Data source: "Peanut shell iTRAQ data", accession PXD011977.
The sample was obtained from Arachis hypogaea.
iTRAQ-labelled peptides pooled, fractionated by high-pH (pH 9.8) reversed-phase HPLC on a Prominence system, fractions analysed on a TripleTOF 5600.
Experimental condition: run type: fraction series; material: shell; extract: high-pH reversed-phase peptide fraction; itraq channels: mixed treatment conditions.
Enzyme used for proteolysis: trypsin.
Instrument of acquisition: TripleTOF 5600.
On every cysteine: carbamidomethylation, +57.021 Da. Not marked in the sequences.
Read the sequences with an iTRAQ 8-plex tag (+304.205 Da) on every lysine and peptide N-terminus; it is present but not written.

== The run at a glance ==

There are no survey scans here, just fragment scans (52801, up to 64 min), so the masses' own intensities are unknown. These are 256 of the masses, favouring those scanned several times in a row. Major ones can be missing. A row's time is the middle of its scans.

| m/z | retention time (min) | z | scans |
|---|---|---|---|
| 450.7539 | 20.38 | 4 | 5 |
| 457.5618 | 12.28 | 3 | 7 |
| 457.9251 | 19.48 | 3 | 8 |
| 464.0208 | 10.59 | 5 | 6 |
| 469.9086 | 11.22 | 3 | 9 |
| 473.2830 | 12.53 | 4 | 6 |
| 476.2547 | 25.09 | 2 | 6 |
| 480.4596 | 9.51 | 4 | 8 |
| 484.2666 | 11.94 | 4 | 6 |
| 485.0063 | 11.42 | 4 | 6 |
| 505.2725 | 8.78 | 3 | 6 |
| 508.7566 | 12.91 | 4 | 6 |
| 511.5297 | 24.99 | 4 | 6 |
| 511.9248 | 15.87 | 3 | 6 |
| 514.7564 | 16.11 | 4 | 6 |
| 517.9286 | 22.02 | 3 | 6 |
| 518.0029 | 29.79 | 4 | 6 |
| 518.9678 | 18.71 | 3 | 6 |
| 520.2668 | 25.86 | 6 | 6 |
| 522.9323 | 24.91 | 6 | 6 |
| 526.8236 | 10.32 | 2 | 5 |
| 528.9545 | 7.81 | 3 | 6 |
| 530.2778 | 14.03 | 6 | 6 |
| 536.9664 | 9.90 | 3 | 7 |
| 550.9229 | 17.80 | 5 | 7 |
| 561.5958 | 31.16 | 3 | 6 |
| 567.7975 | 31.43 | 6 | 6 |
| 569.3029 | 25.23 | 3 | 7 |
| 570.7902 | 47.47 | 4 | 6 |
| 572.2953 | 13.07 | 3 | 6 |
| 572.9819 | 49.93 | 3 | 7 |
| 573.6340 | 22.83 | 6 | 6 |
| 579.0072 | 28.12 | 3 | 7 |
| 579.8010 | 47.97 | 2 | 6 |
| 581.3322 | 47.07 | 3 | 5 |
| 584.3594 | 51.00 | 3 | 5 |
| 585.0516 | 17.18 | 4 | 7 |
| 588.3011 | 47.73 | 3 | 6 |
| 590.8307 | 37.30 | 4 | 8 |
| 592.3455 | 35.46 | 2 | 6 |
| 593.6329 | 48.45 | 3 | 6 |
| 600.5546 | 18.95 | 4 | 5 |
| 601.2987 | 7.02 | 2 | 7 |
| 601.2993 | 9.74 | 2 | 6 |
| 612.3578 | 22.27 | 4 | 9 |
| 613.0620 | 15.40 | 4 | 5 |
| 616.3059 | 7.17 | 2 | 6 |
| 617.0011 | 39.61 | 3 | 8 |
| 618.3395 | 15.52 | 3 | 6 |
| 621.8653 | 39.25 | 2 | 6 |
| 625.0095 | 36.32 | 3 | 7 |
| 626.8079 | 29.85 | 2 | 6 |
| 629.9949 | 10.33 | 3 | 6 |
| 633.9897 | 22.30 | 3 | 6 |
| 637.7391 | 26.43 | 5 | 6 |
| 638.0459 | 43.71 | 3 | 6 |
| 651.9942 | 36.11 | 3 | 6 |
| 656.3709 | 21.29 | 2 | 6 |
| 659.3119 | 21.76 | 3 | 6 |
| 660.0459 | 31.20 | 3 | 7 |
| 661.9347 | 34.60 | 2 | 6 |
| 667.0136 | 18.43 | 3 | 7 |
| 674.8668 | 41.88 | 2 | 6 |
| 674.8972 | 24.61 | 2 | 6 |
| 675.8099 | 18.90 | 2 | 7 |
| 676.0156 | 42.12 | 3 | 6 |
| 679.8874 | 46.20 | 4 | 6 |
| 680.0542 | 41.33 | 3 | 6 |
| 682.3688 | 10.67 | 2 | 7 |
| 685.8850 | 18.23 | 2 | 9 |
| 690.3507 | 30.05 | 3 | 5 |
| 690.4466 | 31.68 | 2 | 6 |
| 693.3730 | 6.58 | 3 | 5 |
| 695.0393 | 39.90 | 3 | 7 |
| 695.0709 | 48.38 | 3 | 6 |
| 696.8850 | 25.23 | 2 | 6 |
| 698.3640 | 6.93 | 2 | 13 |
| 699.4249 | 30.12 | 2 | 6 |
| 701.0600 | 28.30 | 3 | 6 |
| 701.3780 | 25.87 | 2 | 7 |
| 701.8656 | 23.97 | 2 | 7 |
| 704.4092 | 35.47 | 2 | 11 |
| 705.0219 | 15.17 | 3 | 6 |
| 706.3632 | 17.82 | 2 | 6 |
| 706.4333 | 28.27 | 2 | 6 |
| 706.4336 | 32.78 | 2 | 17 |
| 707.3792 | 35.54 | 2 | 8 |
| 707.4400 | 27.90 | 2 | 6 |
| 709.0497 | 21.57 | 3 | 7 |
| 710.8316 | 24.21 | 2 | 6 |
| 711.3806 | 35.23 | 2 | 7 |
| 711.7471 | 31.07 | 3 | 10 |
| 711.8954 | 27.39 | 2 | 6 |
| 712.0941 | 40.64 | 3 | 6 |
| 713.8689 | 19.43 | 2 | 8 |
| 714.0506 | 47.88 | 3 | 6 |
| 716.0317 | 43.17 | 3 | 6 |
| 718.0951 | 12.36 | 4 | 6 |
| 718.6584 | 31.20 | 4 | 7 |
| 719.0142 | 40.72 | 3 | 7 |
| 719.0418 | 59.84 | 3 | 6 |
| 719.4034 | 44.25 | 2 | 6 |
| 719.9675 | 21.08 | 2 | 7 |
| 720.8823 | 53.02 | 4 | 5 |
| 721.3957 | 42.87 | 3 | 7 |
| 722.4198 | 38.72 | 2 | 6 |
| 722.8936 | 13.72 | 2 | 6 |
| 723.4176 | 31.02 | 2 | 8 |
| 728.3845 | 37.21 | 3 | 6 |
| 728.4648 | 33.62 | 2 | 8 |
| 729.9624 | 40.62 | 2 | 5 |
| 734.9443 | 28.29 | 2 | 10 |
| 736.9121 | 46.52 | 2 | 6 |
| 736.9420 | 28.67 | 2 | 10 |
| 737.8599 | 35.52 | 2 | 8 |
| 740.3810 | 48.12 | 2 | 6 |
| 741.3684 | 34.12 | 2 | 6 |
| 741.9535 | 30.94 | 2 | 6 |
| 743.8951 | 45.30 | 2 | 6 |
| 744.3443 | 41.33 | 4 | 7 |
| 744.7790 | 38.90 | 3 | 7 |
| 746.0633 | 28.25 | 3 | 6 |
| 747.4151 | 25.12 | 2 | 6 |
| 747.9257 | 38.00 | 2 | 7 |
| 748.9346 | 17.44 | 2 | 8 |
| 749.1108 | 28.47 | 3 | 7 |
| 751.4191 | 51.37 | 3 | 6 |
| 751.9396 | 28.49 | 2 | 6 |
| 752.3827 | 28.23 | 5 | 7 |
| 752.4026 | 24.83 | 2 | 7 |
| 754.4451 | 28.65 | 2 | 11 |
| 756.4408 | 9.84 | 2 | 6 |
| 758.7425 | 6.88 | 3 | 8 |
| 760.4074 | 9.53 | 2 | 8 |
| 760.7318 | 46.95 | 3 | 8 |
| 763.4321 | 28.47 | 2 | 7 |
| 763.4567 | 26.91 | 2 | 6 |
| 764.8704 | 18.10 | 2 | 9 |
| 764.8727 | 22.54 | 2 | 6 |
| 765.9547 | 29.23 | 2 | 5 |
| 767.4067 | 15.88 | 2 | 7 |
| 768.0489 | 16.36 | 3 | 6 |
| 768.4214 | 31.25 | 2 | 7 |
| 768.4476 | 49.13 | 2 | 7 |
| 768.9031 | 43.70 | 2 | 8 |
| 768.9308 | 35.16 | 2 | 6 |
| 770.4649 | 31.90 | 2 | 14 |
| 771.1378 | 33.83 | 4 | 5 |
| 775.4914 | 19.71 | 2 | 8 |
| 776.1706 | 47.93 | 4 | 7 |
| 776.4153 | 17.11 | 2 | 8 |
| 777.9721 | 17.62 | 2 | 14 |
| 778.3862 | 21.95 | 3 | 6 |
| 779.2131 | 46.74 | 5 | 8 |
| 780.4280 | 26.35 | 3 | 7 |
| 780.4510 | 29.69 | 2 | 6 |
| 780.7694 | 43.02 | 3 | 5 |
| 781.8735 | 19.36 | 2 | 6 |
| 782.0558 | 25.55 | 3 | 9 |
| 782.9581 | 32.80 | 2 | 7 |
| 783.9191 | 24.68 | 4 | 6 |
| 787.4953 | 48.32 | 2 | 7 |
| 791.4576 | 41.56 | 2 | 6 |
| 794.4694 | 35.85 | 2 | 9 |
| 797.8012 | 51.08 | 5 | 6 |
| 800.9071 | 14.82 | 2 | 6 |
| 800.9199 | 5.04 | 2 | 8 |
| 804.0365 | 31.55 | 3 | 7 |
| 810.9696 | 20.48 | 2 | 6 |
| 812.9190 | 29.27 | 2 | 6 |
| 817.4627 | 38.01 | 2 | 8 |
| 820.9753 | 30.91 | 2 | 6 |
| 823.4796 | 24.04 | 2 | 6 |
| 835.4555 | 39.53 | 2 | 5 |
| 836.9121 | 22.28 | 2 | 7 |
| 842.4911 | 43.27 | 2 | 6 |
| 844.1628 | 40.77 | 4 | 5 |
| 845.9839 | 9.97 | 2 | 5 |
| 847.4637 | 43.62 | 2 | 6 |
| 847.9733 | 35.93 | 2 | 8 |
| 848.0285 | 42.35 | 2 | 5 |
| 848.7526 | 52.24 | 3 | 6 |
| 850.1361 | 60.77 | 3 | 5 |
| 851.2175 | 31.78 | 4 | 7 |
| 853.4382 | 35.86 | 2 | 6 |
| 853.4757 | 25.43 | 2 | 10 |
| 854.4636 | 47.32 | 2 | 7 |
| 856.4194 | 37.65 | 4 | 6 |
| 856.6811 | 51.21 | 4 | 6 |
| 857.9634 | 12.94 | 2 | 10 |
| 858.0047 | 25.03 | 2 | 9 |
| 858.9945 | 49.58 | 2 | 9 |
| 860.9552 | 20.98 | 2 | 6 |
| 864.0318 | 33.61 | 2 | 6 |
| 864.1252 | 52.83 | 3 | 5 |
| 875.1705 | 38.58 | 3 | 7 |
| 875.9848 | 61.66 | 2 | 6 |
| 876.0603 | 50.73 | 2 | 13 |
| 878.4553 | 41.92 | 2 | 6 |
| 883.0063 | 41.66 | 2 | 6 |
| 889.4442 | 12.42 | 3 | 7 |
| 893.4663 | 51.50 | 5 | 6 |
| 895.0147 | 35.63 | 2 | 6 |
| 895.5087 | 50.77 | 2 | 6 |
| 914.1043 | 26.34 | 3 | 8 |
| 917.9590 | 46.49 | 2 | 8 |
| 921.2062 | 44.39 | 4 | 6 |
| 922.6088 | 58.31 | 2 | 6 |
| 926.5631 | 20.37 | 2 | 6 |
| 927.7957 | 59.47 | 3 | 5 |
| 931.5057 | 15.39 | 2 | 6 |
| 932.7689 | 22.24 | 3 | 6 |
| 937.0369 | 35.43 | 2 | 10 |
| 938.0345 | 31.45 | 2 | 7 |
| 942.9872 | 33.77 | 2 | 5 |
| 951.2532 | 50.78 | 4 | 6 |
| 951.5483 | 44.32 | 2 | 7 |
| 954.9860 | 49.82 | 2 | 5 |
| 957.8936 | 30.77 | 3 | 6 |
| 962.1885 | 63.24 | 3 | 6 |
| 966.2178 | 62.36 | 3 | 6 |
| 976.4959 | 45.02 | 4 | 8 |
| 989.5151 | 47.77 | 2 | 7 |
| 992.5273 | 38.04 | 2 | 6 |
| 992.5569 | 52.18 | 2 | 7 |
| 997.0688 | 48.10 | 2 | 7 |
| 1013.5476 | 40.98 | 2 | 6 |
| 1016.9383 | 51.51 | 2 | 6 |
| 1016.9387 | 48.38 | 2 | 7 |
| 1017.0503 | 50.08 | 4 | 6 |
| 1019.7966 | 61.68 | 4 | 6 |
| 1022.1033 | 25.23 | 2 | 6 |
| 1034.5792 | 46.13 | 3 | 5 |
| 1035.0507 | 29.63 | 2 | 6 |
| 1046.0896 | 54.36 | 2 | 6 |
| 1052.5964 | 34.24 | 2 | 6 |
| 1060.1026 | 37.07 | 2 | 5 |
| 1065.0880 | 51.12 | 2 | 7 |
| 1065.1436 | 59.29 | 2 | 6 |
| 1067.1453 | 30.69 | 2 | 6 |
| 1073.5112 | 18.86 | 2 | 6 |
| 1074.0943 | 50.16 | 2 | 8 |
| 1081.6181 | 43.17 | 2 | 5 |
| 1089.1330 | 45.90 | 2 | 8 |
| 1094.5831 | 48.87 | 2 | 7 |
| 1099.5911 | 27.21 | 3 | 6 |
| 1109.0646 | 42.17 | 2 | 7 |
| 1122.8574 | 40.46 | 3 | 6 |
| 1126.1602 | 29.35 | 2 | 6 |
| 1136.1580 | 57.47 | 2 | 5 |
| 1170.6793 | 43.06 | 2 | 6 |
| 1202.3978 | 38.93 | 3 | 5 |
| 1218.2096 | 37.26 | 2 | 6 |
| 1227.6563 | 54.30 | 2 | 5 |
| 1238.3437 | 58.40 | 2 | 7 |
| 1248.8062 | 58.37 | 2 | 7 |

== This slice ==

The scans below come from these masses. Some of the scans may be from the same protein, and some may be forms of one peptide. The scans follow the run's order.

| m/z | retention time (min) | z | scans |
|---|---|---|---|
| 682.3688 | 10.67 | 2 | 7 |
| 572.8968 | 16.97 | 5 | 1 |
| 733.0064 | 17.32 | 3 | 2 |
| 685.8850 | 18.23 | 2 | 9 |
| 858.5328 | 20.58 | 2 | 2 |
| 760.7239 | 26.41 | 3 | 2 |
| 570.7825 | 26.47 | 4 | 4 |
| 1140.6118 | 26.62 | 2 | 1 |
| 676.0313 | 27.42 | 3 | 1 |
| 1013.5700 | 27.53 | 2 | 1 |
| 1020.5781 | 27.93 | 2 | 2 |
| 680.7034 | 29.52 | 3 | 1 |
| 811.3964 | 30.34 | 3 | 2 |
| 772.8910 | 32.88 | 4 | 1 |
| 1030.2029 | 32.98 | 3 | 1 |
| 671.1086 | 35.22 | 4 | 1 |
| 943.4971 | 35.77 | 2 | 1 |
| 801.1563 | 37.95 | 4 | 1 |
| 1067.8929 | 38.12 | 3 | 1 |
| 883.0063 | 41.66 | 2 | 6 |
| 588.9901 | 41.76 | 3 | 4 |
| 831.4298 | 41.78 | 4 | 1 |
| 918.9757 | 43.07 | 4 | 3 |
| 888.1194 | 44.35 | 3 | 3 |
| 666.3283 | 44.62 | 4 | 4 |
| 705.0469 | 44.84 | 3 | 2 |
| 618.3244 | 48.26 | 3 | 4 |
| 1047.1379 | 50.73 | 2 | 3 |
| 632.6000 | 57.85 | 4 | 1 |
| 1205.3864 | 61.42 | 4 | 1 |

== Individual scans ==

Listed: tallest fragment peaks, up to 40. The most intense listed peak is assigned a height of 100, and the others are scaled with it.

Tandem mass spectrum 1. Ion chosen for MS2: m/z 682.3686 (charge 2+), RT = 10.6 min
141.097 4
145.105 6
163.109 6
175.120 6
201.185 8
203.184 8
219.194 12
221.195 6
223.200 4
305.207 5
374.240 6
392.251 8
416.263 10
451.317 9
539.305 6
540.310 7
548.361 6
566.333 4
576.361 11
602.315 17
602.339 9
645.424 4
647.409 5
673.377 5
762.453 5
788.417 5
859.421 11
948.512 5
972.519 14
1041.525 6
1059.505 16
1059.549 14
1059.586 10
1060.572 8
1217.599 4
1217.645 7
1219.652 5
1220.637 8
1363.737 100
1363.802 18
Potential peptides:
#1 SLAADGEAGIR 0.99
Fragment assignments: [(175.120, "y1"), (416.263, "y4"), (602.315, "y6"), (859.421, "y9"), (972.519, "y10"), (392.251, "b1"), (576.361, "b3"), (647.409, "b4"), (948.512, "b7"), (548.361, "a3"), (673.377, "precursor-H2O^2+")]

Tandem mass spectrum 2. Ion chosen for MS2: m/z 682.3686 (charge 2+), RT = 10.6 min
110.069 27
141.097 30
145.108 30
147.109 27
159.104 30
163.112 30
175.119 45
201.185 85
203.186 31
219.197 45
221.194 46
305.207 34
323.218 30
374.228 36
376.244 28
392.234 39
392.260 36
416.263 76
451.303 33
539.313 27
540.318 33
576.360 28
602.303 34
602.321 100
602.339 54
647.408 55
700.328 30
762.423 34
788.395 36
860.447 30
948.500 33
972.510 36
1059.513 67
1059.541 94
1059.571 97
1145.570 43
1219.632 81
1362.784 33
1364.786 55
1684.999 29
The same precursor as scan 1 and at about the same time. Shared peaks include that scan's b3, b4, b7, y1, y4, y6 and y10.
Potential peptides:
#1 SLAADGEAGIR 0.99
Fragment assignments: [(175.119, "y1"), (416.263, "y4"), (602.321, "y6"), (788.395, "y8"), (972.510, "y10"), (576.360, "b3"), (647.408, "b4"), (762.423, "b5"), (948.500, "b7"), (700.328, "y7-NH3")]

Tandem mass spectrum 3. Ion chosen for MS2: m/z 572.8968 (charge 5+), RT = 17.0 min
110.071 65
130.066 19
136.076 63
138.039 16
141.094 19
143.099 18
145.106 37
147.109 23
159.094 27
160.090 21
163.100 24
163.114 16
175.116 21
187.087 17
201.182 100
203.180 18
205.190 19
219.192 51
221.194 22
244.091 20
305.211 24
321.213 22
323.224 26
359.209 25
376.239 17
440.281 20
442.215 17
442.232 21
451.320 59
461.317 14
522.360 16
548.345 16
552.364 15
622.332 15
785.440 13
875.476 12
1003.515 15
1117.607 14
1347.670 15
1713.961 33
Potential peptides:
#1 RVDEAELDDEVQDQPLRPK 0.65
#2 PSASNSPPTYSEARDSTAGQTK 0.10
Fragment assignments (top candidate): [(451.320, "y1"), (461.317, "b1"), (875.476, "b5"), (1117.607, "b7"), (1347.670, "b9"), (305.211, "intact tag")]

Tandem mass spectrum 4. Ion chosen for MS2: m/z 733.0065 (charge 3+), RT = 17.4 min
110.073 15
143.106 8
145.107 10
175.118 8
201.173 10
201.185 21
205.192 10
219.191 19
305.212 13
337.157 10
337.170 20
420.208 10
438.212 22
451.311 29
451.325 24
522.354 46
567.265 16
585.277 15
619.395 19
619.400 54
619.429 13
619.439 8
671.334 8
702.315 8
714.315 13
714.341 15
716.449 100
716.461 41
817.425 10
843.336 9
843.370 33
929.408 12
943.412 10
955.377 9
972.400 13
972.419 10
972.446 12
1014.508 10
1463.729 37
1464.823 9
Potential peptides:
#1 ARLANENETCCRENR 0.55
Fragment assignments: [(175.118, "y1"), (716.461, "b4"), (1463.729, "b10"), (305.212, "intact tag")]

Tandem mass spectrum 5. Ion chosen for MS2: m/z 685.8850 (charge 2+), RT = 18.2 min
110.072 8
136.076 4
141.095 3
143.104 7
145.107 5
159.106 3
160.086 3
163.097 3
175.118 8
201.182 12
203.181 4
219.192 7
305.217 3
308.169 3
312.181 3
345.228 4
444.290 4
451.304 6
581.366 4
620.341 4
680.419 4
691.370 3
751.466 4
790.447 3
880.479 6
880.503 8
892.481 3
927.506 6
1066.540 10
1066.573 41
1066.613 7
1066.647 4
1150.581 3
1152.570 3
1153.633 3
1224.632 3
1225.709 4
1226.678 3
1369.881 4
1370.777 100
Potential peptides:
#1 WEAVHVAVR 0.99
Fragment assignments: [(175.118, "y1"), (345.228, "y3"), (444.290, "y4"), (581.366, "y5"), (680.419, "y6"), (751.466, "y7"), (880.503, "y8"), (620.341, "b2"), (691.370, "b3"), (790.447, "b4"), (927.506, "b5"), (110.072, "immonium H"), (305.217, "intact tag")]

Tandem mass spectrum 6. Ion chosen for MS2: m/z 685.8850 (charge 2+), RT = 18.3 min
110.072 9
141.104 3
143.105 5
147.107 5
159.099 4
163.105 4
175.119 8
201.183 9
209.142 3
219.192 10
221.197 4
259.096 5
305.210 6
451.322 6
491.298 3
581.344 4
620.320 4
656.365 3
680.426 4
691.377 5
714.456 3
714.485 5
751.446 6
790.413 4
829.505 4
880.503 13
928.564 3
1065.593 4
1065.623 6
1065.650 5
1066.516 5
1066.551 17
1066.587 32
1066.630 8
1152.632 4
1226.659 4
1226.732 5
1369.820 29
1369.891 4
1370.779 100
The same precursor as scan 5 and at about the same time. The peaks in common include that scan's b3, y1, y6 and y8.
Potential peptides:
#1 WEAVHVAVR 0.90
Fragment assignments: [(175.119, "y1"), (581.344, "y5"), (680.426, "y6"), (751.446, "y7"), (880.503, "y8"), (491.298, "b1"), (691.377, "b3"), (110.072, "immonium H")]

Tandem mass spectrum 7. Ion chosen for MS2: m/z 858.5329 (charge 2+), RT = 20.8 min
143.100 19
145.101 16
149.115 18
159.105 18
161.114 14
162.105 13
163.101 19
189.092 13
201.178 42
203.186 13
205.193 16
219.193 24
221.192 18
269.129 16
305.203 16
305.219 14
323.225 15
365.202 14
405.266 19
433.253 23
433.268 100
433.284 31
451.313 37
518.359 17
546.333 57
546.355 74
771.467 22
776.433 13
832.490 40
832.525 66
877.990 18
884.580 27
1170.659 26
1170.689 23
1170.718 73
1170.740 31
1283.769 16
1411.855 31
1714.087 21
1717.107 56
Potential peptides:
#1 QIPAGIPGNLK 0.99
Fragment assignments: [(451.313, "y1"), (832.525, "y5"), (1170.718, "y9"), (433.268, "b1"), (546.355, "b2"), (771.467, "b5"), (518.359, "a2")]

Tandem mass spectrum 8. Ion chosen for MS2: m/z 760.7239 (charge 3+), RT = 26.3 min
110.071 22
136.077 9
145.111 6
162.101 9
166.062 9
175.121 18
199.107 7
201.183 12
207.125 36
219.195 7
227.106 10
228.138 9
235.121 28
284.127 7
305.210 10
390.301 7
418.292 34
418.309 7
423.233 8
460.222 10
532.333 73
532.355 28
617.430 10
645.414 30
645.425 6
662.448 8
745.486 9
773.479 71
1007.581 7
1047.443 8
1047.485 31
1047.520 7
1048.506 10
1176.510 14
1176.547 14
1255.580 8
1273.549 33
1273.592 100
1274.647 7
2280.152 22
Potential peptides:
#1 LNLQPHPEGGFYAETFR 0.99
Fragment assignments: [(175.121, "y1"), (423.233, "y3"), (1047.485, "y9"), (1176.547, "y10"), (1273.592, "y11"), (418.292, "b1"), (532.333, "b2"), (645.425, "b3"), (773.479, "b4"), (1007.581, "b6"), (1255.580, "y11-H2O"), (390.301, "a1"), (617.430, "a3"), (745.486, "a4"), (2280.152, "precursor"), (110.071, "immonium H"), (136.077, "immonium Y"), (305.210, "intact tag")]

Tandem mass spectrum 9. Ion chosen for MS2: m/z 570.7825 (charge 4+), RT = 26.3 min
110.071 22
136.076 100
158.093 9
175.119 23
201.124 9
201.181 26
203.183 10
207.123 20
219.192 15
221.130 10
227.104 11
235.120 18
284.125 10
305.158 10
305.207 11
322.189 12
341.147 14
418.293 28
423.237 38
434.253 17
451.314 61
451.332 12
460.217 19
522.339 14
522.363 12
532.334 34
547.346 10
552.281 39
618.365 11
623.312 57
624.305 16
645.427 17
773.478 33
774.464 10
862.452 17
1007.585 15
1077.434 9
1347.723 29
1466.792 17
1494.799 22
The same neutral mass as scan 8, at another charge and at about the same time. The peaks in common include scan 8's b1, b2, b3, b4, b6, y1 and y3.
Potential peptides:
#1 LNLQPHPEGGFYAETFR 0.99
Fragment assignments: [(175.119, "y1"), (322.189, "y2"), (423.237, "y3"), (552.281, "y4"), (623.312, "y5"), (418.293, "b1"), (532.334, "b2"), (645.427, "b3"), (773.478, "b4"), (1007.585, "b6"), (1347.723, "b10"), (1494.799, "b11"), (158.093, "y1-NH3"), (305.158, "y2-NH3"), (1466.792, "a11"), (207.123, "int(PH-CO)"), (227.104, "int(PE)"), (235.120, "int(PH)"), (284.125, "int(PEG)"), (341.147, "int(PEGG)"), (110.071, "immonium H"), (136.076, "immonium Y")]

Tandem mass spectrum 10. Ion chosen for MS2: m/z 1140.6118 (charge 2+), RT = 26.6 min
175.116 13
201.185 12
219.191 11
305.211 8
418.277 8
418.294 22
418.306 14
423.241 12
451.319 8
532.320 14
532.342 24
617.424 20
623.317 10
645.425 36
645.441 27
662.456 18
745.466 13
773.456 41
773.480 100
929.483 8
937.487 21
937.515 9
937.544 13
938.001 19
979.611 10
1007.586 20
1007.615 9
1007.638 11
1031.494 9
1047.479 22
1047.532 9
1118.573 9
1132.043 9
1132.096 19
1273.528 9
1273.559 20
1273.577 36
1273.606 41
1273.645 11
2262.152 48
Same neutral mass as scan 8, in a different charge state and at about the same time. Recurring here: scan 8's b2, b3, b4, b6, y1, y3, y9 and y11.
Potential peptides:
#1 LNLQPHPEGGFYAETFR 0.99
Fragment assignments: [(175.116, "y1"), (423.241, "y3"), (623.317, "y5"), (1047.479, "y9"), (1273.577, "y11"), (418.294, "b1"), (532.342, "b2"), (645.425, "b3"), (773.480, "b4"), (1007.586, "b6"), (929.483, "b14^2+"), (617.424, "a3"), (1132.096, "precursor-NH3^2+"), (305.211, "intact tag")]

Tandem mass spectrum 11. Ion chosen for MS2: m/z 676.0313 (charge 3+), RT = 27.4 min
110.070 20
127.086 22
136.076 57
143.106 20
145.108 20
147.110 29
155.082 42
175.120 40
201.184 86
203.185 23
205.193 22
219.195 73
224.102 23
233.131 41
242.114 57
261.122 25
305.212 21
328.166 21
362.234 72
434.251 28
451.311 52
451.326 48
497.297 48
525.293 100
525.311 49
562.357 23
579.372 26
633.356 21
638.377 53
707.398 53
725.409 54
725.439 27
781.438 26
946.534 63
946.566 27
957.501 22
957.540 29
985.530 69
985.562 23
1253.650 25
Potential peptides:
#1 GYISPYFISDQK 0.99
Fragment assignments: [(451.311, "y1"), (579.372, "y2"), (781.438, "y4"), (362.234, "b1"), (525.293, "b2"), (638.377, "b3"), (725.409, "b4"), (985.530, "b6"), (562.357, "y2-NH3"), (707.398, "b4-H2O"), (497.297, "a2"), (261.122, "int(PY)"), (136.076, "immonium Y"), (305.212, "intact tag")]

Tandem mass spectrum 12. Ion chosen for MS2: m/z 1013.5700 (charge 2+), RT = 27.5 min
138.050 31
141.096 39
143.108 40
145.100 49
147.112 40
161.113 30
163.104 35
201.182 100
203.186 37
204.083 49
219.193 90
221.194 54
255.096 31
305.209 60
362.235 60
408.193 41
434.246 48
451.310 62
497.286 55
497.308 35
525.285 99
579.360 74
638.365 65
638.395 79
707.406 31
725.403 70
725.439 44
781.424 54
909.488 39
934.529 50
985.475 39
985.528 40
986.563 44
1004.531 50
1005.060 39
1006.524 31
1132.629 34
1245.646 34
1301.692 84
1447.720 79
The same neutral mass as scan 11, in a different charge state and at about the same time. The peaks in common include that scan's b1, b2, b3, b4, b6, y1, y2 and y4.
Potential peptides:
#1 GYISPYFISDQK 0.99
Fragment assignments: [(451.310, "y1"), (579.360, "y2"), (781.424, "y4"), (1301.692, "y8"), (362.235, "b1"), (525.285, "b2"), (638.365, "b3"), (725.403, "b4"), (985.528, "b6"), (1245.646, "b8"), (1447.720, "b10"), (707.406, "b4-H2O"), (497.286, "a2"), (1004.531, "precursor-H2O^2+"), (305.209, "intact tag")]

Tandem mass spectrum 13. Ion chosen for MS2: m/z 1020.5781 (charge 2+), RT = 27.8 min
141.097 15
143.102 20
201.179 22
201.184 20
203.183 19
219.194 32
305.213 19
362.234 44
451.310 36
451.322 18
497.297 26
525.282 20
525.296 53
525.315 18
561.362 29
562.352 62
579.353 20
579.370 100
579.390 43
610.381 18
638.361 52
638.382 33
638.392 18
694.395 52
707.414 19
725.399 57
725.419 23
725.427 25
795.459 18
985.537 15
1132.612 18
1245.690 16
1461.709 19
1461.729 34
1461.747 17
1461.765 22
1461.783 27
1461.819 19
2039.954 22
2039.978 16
Potential peptides:
#1 GYISPYFITDQK 0.99
Fragment assignments: [(451.322, "y1"), (579.370, "y2"), (694.395, "y3"), (795.459, "y4"), (362.234, "b1"), (525.296, "b2"), (638.382, "b3"), (725.419, "b4"), (985.537, "b6"), (1132.612, "b7"), (1245.690, "b8"), (1461.765, "b10"), (562.352, "y2-NH3"), (707.414, "b4-H2O"), (497.297, "a2"), (610.381, "a3"), (305.213, "intact tag")]

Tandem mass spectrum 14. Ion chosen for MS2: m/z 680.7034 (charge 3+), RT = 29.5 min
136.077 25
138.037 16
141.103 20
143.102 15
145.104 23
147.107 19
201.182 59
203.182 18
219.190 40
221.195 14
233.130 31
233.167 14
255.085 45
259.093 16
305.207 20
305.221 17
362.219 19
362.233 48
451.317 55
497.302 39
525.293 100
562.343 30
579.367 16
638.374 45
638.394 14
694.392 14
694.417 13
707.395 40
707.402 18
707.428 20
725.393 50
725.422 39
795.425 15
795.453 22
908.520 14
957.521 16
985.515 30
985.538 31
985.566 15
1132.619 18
Same neutral mass as scan 13, at another charge, but 2 min later. Recurring here: that scan's b3, b4, b6, b7, y1, y2, y3 and y4.
Potential peptides:
#1 GYISPYFITDQK 0.99
Fragment assignments: [(451.317, "y1"), (579.367, "y2"), (694.392, "y3"), (795.453, "y4"), (908.520, "y5"), (362.233, "b1"), (525.293, "b2"), (638.374, "b3"), (725.422, "b4"), (985.538, "b6"), (1132.619, "b7"), (562.343, "y2-NH3"), (707.402, "b4-H2O"), (497.302, "a2"), (136.077, "immonium Y")]

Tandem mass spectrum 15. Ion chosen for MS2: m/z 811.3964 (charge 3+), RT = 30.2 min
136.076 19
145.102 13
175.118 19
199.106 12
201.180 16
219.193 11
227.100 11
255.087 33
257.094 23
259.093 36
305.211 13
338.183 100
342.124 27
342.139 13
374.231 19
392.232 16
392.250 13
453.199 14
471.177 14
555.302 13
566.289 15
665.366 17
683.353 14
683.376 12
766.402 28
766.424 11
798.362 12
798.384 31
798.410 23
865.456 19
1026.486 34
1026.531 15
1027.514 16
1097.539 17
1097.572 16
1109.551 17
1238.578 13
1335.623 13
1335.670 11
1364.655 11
Potential peptides:
#1 SYQDLDAPEDEVTVIDYR 0.99
Fragment assignments: [(175.118, "y1"), (338.183, "y2"), (453.199, "y3"), (566.289, "y4"), (665.366, "y5"), (766.402, "y6"), (865.456, "y7"), (1109.551, "y9"), (1238.578, "y10"), (1335.623, "y11"), (392.250, "b1"), (555.302, "b2"), (683.376, "b3"), (798.384, "b4"), (1026.486, "b6"), (1097.539, "b7"), (199.106, "int(PE-CO)"), (227.100, "int(PE)"), (136.076, "immonium Y"), (305.211, "intact tag")]

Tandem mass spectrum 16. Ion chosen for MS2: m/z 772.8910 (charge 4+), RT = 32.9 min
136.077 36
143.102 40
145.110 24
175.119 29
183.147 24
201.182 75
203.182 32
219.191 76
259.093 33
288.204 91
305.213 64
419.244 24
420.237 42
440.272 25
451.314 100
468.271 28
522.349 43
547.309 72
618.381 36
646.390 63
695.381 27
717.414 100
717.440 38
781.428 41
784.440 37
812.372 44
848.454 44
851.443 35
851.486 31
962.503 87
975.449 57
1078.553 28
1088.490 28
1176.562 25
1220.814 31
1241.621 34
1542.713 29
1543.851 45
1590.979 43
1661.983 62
Potential peptides:
#1 N(deam)GYGDYLIEEEEGINDHSVVVK 0.60
#2 DVVVWTAMIDGYGKTGNCEHAR at M+1 0.05
Fragment assignments (top candidate): [(451.314, "y1"), (420.237, "b1"), (812.372, "b5"), (975.449, "b6"), (136.077, "immonium Y"), (305.213, "intact tag")]

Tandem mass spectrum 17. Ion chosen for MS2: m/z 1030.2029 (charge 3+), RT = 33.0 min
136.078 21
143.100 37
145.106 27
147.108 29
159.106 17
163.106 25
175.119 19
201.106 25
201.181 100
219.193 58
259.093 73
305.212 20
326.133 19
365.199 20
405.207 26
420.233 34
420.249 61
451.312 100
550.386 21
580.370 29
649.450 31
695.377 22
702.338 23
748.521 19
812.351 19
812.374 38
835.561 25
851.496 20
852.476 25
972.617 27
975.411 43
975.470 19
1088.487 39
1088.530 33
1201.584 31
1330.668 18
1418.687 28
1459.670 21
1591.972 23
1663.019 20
Potential peptides:
#1 N(deam)GYGDYLIEEEEGINDHSVVVK 0.90
Fragment assignments: [(451.312, "y1"), (550.386, "y2"), (649.450, "y3"), (748.521, "y4"), (835.561, "y5"), (972.617, "y6"), (420.233, "b1"), (812.374, "b5"), (1088.530, "b7"), (1201.584, "b8"), (1330.668, "b9"), (1459.670, "b10"), (136.078, "immonium Y"), (305.212, "intact tag")]

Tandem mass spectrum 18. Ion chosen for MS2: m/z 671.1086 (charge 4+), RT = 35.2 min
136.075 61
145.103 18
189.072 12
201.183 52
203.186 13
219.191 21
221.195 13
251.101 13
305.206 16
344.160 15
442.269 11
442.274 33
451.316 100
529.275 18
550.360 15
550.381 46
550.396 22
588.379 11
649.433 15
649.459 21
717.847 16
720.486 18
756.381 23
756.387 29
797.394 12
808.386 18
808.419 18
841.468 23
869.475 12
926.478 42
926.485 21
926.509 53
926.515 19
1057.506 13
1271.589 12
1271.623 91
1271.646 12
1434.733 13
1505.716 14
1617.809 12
Potential peptides:
#1 HAADGIGMVDYALASGGAAVVK 0.99
Fragment assignments: [(451.316, "y1"), (550.381, "y2"), (649.459, "y3"), (720.486, "y4"), (442.269, "b1"), (756.387, "b5"), (869.475, "b6"), (926.509, "b7"), (529.275, "b8^2+"), (1271.646, "b10"), (717.847, "b11^2+"), (1505.716, "b12"), (136.075, "immonium Y")]

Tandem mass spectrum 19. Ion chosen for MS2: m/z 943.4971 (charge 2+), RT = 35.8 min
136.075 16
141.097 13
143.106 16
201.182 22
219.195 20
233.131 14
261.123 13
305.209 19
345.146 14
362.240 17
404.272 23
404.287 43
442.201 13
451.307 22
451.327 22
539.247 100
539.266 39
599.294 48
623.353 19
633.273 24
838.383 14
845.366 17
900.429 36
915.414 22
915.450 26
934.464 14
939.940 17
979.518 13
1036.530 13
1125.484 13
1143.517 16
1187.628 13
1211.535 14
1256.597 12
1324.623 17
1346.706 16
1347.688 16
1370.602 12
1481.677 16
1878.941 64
Potential peptides: no peptide assigned
Part of the spectrum fits: VPPGSMYPNVPPYY (2+, m/z 942.99): y2 345.146, y3 442.201, y4 539.247, y9 1143.517, b10 1346.706, y13 1481.677

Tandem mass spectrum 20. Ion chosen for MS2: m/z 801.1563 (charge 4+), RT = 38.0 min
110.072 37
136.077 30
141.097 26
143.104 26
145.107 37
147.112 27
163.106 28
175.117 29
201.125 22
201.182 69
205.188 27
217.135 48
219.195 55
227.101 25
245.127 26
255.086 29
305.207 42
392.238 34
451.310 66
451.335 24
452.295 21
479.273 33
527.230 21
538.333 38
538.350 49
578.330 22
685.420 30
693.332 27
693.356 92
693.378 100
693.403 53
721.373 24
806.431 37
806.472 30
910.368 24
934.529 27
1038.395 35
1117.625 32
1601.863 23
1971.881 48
Potential peptides:
#1 SSVDIQPEWNMHDQIPFSTFSK 0.90
Fragment assignments: [(451.310, "y1"), (538.350, "y2"), (685.420, "y3"), (1117.625, "y7"), (392.238, "b1"), (479.273, "b2"), (693.378, "b4"), (806.472, "b5"), (934.529, "b6"), (1971.881, "b14"), (110.072, "immonium H")]

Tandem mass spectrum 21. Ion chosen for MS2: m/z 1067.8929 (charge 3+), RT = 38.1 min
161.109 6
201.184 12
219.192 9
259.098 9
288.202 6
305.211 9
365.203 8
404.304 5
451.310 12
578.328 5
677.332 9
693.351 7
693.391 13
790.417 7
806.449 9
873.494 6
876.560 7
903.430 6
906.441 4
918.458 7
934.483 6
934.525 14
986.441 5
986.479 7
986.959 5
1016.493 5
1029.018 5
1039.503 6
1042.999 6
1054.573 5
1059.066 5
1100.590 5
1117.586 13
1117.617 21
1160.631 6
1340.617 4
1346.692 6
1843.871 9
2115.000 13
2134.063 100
Same neutral mass as scan 20, in a different charge state and at about the same time. Shared peaks include that scan's b6, y1 and y7.
Potential peptides:
#1 SSVDIQPEWNMHDQIPFSTFSK 0.90
Fragment assignments: [(451.310, "y1"), (873.494, "y5"), (1117.617, "y7"), (806.449, "b5"), (934.525, "b6"), (1160.631, "b8"), (1346.692, "b9"), (1843.871, "b13"), (986.479, "b14^2+"), (1042.999, "b15^2+"), (1100.590, "y7-NH3"), (305.211, "intact tag")]

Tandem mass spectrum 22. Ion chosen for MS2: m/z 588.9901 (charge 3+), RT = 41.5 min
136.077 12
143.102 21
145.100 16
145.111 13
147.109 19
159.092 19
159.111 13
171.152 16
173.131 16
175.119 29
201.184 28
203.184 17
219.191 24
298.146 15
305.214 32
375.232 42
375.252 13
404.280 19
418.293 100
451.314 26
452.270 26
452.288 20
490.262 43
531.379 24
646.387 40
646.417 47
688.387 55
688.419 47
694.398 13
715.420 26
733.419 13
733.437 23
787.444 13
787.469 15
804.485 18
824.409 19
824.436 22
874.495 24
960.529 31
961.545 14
Potential peptides:
#1 LLDSASSVVVDTVR 0.99
Fragment assignments: [(175.119, "y1"), (375.232, "y3"), (490.262, "y4"), (688.387, "y6"), (787.469, "y7"), (874.495, "y8"), (961.545, "y9"), (418.293, "b1"), (531.379, "b2"), (646.417, "b3"), (733.437, "b4"), (804.485, "b5"), (715.420, "b4-H2O"), (960.529, "b7-H2O"), (305.214, "intact tag")]

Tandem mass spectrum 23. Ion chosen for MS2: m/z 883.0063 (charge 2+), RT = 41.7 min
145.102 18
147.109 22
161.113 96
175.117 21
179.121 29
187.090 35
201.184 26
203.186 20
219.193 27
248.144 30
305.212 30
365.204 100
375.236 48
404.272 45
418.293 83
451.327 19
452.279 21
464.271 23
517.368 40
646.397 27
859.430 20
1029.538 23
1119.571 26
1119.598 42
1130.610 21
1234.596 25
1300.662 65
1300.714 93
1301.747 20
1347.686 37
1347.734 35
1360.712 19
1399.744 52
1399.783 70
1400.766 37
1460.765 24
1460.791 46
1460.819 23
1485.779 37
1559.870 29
Same neutral mass as scan 22, at another charge and at about the same time. Recurring here: scan 22's b1, y1 and y3.
Potential peptides:
#1 LLDSASSVVVDTVR 0.90
Fragment assignments: [(175.117, "y1"), (375.236, "y3"), (1119.598, "y11"), (1234.596, "y12"), (1347.734, "y13"), (418.293, "b1"), (646.397, "b3"), (305.212, "intact tag")]

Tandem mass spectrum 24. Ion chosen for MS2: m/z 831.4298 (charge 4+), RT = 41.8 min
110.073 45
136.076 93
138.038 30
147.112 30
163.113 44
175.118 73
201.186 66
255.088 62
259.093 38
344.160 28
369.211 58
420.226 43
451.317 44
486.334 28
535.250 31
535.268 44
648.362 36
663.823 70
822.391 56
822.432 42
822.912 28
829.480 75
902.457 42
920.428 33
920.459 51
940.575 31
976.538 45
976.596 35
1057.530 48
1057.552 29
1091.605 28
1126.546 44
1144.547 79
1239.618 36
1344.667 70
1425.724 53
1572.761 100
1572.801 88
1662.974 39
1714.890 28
Potential peptides:
#1 DDINSAHSLSVEAAYINQNFSQQVLVR 0.90
Fragment assignments: [(175.118, "y1"), (486.334, "y4"), (829.480, "y7"), (976.538, "y8"), (535.268, "b2"), (648.362, "b3"), (920.459, "b6"), (1057.530, "b7"), (1144.547, "b8"), (1344.667, "b10"), (1572.761, "b12"), (902.457, "b6-H2O"), (1126.546, "b8-H2O"), (1239.618, "b9-H2O"), (663.823, "b10-H2O^2+"), (1425.724, "b11-H2O"), (110.073, "immonium H"), (136.076, "immonium Y")]

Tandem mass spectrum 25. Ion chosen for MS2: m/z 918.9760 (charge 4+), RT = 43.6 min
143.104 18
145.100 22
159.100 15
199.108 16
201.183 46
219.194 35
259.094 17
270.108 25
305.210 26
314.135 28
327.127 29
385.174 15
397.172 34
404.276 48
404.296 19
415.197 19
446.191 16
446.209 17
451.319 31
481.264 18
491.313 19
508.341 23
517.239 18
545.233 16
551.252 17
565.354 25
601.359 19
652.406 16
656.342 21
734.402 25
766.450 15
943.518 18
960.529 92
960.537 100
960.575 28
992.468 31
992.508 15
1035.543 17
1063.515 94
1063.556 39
Potential peptides:
#1 VSQNGSNAPGDGFAFFIAPTDTTIPPNSGGK 0.90
Fragment assignments: [(451.319, "y1"), (508.341, "y2"), (565.354, "y3"), (652.406, "y4"), (766.450, "y5"), (960.537, "y7"), (960.529, "y16^2+"), (404.276, "b1"), (491.313, "b2"), (943.518, "y7-NH3"), (601.359, "b3-H2O"), (270.108, "int(PGD)"), (314.135, "int(PTD)"), (385.174, "int(APTD)"), (545.233, "int(PGDGFA)")]

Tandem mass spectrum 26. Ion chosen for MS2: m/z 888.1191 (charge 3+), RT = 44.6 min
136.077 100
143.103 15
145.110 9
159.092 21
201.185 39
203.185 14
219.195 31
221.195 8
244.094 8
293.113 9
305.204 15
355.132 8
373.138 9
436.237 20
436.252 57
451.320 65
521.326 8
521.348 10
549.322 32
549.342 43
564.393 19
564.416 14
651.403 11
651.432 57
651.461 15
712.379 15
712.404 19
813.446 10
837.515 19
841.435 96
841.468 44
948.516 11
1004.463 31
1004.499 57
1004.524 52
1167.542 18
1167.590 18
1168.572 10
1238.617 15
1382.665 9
Potential peptides:
#1 MIYEYYASGAEDQWSLK 0.99
Fragment assignments: [(451.320, "y1"), (564.393, "y2"), (651.432, "y3"), (837.515, "y4"), (436.252, "b1"), (549.342, "b2"), (712.404, "b3"), (841.435, "b4"), (1004.499, "b5"), (1167.590, "b6"), (1238.617, "b7"), (1382.665, "b9"), (521.348, "a2"), (813.446, "a4"), (244.094, "int(DQ)"), (293.113, "int(YE)"), (373.138, "int(EDQ)"), (136.077, "immonium Y"), (159.092, "immonium W")]

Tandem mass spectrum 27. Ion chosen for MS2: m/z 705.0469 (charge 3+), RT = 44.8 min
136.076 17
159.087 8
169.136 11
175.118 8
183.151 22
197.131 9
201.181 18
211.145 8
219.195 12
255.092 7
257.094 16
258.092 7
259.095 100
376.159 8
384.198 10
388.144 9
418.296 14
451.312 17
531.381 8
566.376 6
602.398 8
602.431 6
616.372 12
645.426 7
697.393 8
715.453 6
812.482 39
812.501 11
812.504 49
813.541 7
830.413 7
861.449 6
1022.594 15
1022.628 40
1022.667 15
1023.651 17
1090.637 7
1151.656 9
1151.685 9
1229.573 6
Potential peptides:
#1 IIAPYDLYYDMK 0.90
Fragment assignments: [(451.312, "y1"), (697.393, "y3"), (418.296, "b1"), (531.381, "b2"), (1090.637, "b7"), (136.076, "immonium Y")]

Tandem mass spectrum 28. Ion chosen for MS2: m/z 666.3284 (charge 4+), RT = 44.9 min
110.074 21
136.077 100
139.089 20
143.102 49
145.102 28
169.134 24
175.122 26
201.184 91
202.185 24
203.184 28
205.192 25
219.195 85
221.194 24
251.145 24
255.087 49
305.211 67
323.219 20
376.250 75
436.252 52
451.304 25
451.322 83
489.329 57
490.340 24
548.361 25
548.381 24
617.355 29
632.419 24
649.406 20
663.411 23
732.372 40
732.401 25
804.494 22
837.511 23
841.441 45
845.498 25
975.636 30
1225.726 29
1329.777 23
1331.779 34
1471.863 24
The same neutral mass as scan 26, at another charge and at about the same time. The peaks in common include scan 26's b1, b4, y1 and y4.
Potential peptides:
#1 MIYEYYASGAEDQWSLK 0.90
Fragment assignments: [(451.322, "y1"), (837.511, "y4"), (436.252, "b1"), (841.441, "b4"), (136.077, "immonium Y"), (305.211, "intact tag")]

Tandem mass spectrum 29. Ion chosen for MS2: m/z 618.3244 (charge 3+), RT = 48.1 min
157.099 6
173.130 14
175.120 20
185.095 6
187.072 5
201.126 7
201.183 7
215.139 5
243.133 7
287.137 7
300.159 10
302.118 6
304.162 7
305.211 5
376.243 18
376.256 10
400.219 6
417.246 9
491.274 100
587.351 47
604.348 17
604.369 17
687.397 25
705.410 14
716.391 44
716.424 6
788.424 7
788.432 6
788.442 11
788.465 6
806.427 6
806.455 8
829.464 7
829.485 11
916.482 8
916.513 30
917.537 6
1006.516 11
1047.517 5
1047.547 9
Potential peptides:
#1 ADLTTMSIEGLLER 0.99
Fragment assignments: [(175.120, "y1"), (304.162, "y2"), (417.246, "y3"), (587.351, "y5"), (716.391, "y6"), (829.485, "y7"), (916.513, "y8"), (1047.547, "y9"), (376.256, "b1"), (491.274, "b2"), (604.369, "b3"), (705.410, "b4"), (806.455, "b5"), (287.137, "y2-NH3"), (400.219, "y3-NH3"), (687.397, "b4-H2O"), (788.442, "b5-H2O"), (1006.516, "b7-H2O"), (187.072, "int(EG)"), (215.139, "int(LT)"), (243.133, "int(IE)"), (305.211, "intact tag")]

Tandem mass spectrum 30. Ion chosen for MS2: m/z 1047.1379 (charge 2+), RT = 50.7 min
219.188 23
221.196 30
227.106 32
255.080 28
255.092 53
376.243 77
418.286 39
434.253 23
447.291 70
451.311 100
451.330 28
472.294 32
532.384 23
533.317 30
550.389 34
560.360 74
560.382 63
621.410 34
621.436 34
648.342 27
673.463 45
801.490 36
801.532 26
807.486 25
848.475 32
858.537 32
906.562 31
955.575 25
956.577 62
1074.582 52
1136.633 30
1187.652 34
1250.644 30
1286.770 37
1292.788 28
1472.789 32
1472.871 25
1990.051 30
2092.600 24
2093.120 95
Potential peptides:
#1 AAILQGVTEVADAVK 0.99
Fragment assignments: [(451.311, "y1"), (550.389, "y2"), (621.436, "y3"), (807.486, "y5"), (906.562, "y6"), (1136.633, "y8"), (376.243, "b1"), (447.291, "b2"), (560.382, "b3"), (673.463, "b4"), (858.537, "b6"), (1286.770, "b10"), (532.384, "a3")]

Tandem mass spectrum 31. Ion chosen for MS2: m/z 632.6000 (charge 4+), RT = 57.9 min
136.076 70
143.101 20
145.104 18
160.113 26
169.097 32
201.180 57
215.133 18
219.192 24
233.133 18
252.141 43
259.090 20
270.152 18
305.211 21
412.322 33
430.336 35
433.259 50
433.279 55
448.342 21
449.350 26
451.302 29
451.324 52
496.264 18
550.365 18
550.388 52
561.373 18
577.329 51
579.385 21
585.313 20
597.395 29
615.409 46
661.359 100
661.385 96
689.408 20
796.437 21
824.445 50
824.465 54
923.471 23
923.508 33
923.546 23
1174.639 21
Potential peptides:
#1 QLDYVPATIMALEEVVK 0.90
Fragment assignments: [(451.324, "y1"), (550.388, "y2"), (433.279, "b1"), (661.385, "b3"), (824.445, "b4"), (923.508, "b5"), (1174.639, "b8-H2O"), (585.313, "int(PATIMA)"), (136.076, "immonium Y")]

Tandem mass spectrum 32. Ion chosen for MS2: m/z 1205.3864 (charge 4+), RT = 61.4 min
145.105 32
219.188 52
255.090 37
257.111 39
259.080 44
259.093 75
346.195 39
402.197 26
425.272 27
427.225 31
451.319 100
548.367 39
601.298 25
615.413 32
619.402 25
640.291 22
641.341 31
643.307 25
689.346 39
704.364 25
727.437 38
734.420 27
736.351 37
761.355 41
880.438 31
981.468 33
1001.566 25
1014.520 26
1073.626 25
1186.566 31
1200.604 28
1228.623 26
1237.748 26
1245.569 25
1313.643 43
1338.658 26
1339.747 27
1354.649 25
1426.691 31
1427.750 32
Potential peptides: unidentified

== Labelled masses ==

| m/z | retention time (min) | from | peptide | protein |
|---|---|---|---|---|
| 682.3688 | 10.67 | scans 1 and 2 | SLAADGEAGIR | (S)-2-hydroxy-acid oxidase (A0A444ZSC4) |
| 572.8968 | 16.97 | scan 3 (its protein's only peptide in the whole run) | RVDEAELDDEVQDQPLRPK (uncertain) | Histone-lysine N-methyltransferase (A0A445CPS1), if the peptide is right (rests on one peptide) |
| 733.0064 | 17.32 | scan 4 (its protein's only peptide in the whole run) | ARLANENETCCRENR (uncertain) | Uncharacterized protein (A0A445ADK8), if the peptide is right (rests on one peptide) |
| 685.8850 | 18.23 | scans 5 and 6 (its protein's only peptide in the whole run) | WEAVHVAVR | Heme-binding protein (A0A445A3M9) (rests on one peptide) |
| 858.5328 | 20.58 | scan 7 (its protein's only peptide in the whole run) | QIPAGIPGNLK | Protein SPIRAL1-like (A0A444X8P6) (rests on one peptide) |
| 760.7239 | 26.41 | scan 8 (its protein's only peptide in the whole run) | LNLQPHPEGGFYAETFR | DUF985 domain-containing protein (A0A445EP73) (rests on one peptide) |
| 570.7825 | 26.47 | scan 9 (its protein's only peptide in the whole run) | LNLQPHPEGGFYAETFR | DUF985 domain-containing protein (A0A445EP73) (rests on one peptide) |
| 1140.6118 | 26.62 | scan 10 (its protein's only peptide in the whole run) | LNLQPHPEGGFYAETFR | DUF985 domain-containing protein (A0A445EP73) (rests on one peptide) |
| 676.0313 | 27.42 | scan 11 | GYISPYFISDQK | Chaperonin CPN60-like 2 (A0A444XD96) |
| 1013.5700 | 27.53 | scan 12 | GYISPYFISDQK | Chaperonin CPN60-like 2 (A0A444XD96) |
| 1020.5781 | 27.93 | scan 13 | GYISPYFITDQK | a variant or close relative of Chaperonin CPN60-like 2 (A0A444XD96) |
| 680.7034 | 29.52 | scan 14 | GYISPYFITDQK | a variant or close relative of Chaperonin CPN60-like 2 (A0A444XD96) |
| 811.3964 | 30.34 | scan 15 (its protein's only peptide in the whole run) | SYQDLDAPEDEVTVIDYR | C2H2-type domain-containing protein (A0A444XZR6) (rests on one peptide) |
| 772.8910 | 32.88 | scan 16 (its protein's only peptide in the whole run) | N(deam)GYGDYLIEEEEGINDHSVVVK (uncertain) | H(+)-exporting diphosphatase (A0A445BQJ6), if the peptide is right (rests on one peptide) |
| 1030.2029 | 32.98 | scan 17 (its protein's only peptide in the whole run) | N(deam)GYGDYLIEEEEGINDHSVVVK | H(+)-exporting diphosphatase (A0A445BQJ6) (rests on one peptide) |
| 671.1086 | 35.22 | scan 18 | HAADGIGMVDYALASGGAAVVK | SUN domain-containing protein (A0A445AZH4) |
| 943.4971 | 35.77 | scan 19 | unknown | - |
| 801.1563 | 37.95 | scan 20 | SSVDIQPEWNMHDQIPFSTFSK | Eukaryotic translation initiation factor 3 subunit D (A0A444WYH7) |
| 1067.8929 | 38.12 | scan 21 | SSVDIQPEWNMHDQIPFSTFSK | Eukaryotic translation initiation factor 3 subunit D (A0A444WYH7) |
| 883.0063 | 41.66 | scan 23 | LLDSASSVVVDTVR | SUN domain-containing protein (A0A445AZH4) |
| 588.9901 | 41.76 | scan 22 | LLDSASSVVVDTVR | SUN domain-containing protein (A0A445AZH4) |
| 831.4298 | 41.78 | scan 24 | DDINSAHSLSVEAAYINQNFSQQVLVR | Eukaryotic translation initiation factor 3 subunit D (A0A444WYH7) |
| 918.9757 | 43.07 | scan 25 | VSQNGSNAPGDGFAFFIAPTDTTIPPNSGGK | Legume lectin domain-containing protein (A0A445CGD5) |
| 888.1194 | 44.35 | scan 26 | MIYEYYASGAEDQWSLK | (S)-2-hydroxy-acid oxidase (A0A444ZSC4) |
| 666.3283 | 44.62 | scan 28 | MIYEYYASGAEDQWSLK | (S)-2-hydroxy-acid oxidase (A0A444ZSC4) |
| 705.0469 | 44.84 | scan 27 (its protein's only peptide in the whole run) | IIAPYDLYYDMK | DNA (cytosine-5-)-methyltransferase (A0A444WUT4) (rests on one peptide) |
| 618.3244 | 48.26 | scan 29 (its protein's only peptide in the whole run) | ADLTTMSIEGLLER | threonine--tRNA ligase (A0A445D857) (rests on one peptide) |
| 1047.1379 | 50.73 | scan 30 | AAILQGVTEVADAVK | Chaperonin CPN60-like 2 (A0A444XD96) |
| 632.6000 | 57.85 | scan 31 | QLDYVPATIMALEEVVK | (S)-2-hydroxy-acid oxidase (A0A444ZSC4) |
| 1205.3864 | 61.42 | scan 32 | unknown | - |

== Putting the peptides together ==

- Scans 1, 2, 26, 28 and 31: 3 peptides of (S)-2-hydroxy-acid oxidase (Ahy_B03g061888, A0A444ZSC4). These scans cover residues 110-126, 348-364 and 404-414 of its 457 residues.
- Scans 11, 12, 13, 14 and 30: 3 peptides of Chaperonin CPN60-like 2 (Ahy_B09g095227, A0A444XD96) or of its close relatives.
- Scans 18, 22 and 23: 2 peptides of SUN domain-containing protein (Ahy_B01g056744, A0A445AZH4). These scans cover residues 267-288 and 411-424 of its 460 residues.
- Scans 20, 21 and 24: 2 peptides of Eukaryotic translation initiation factor 3 subunit D (Ahy_A10g051089, A0A444WYH7). These scans cover residues 161-182 and 306-332 of its 567 residues.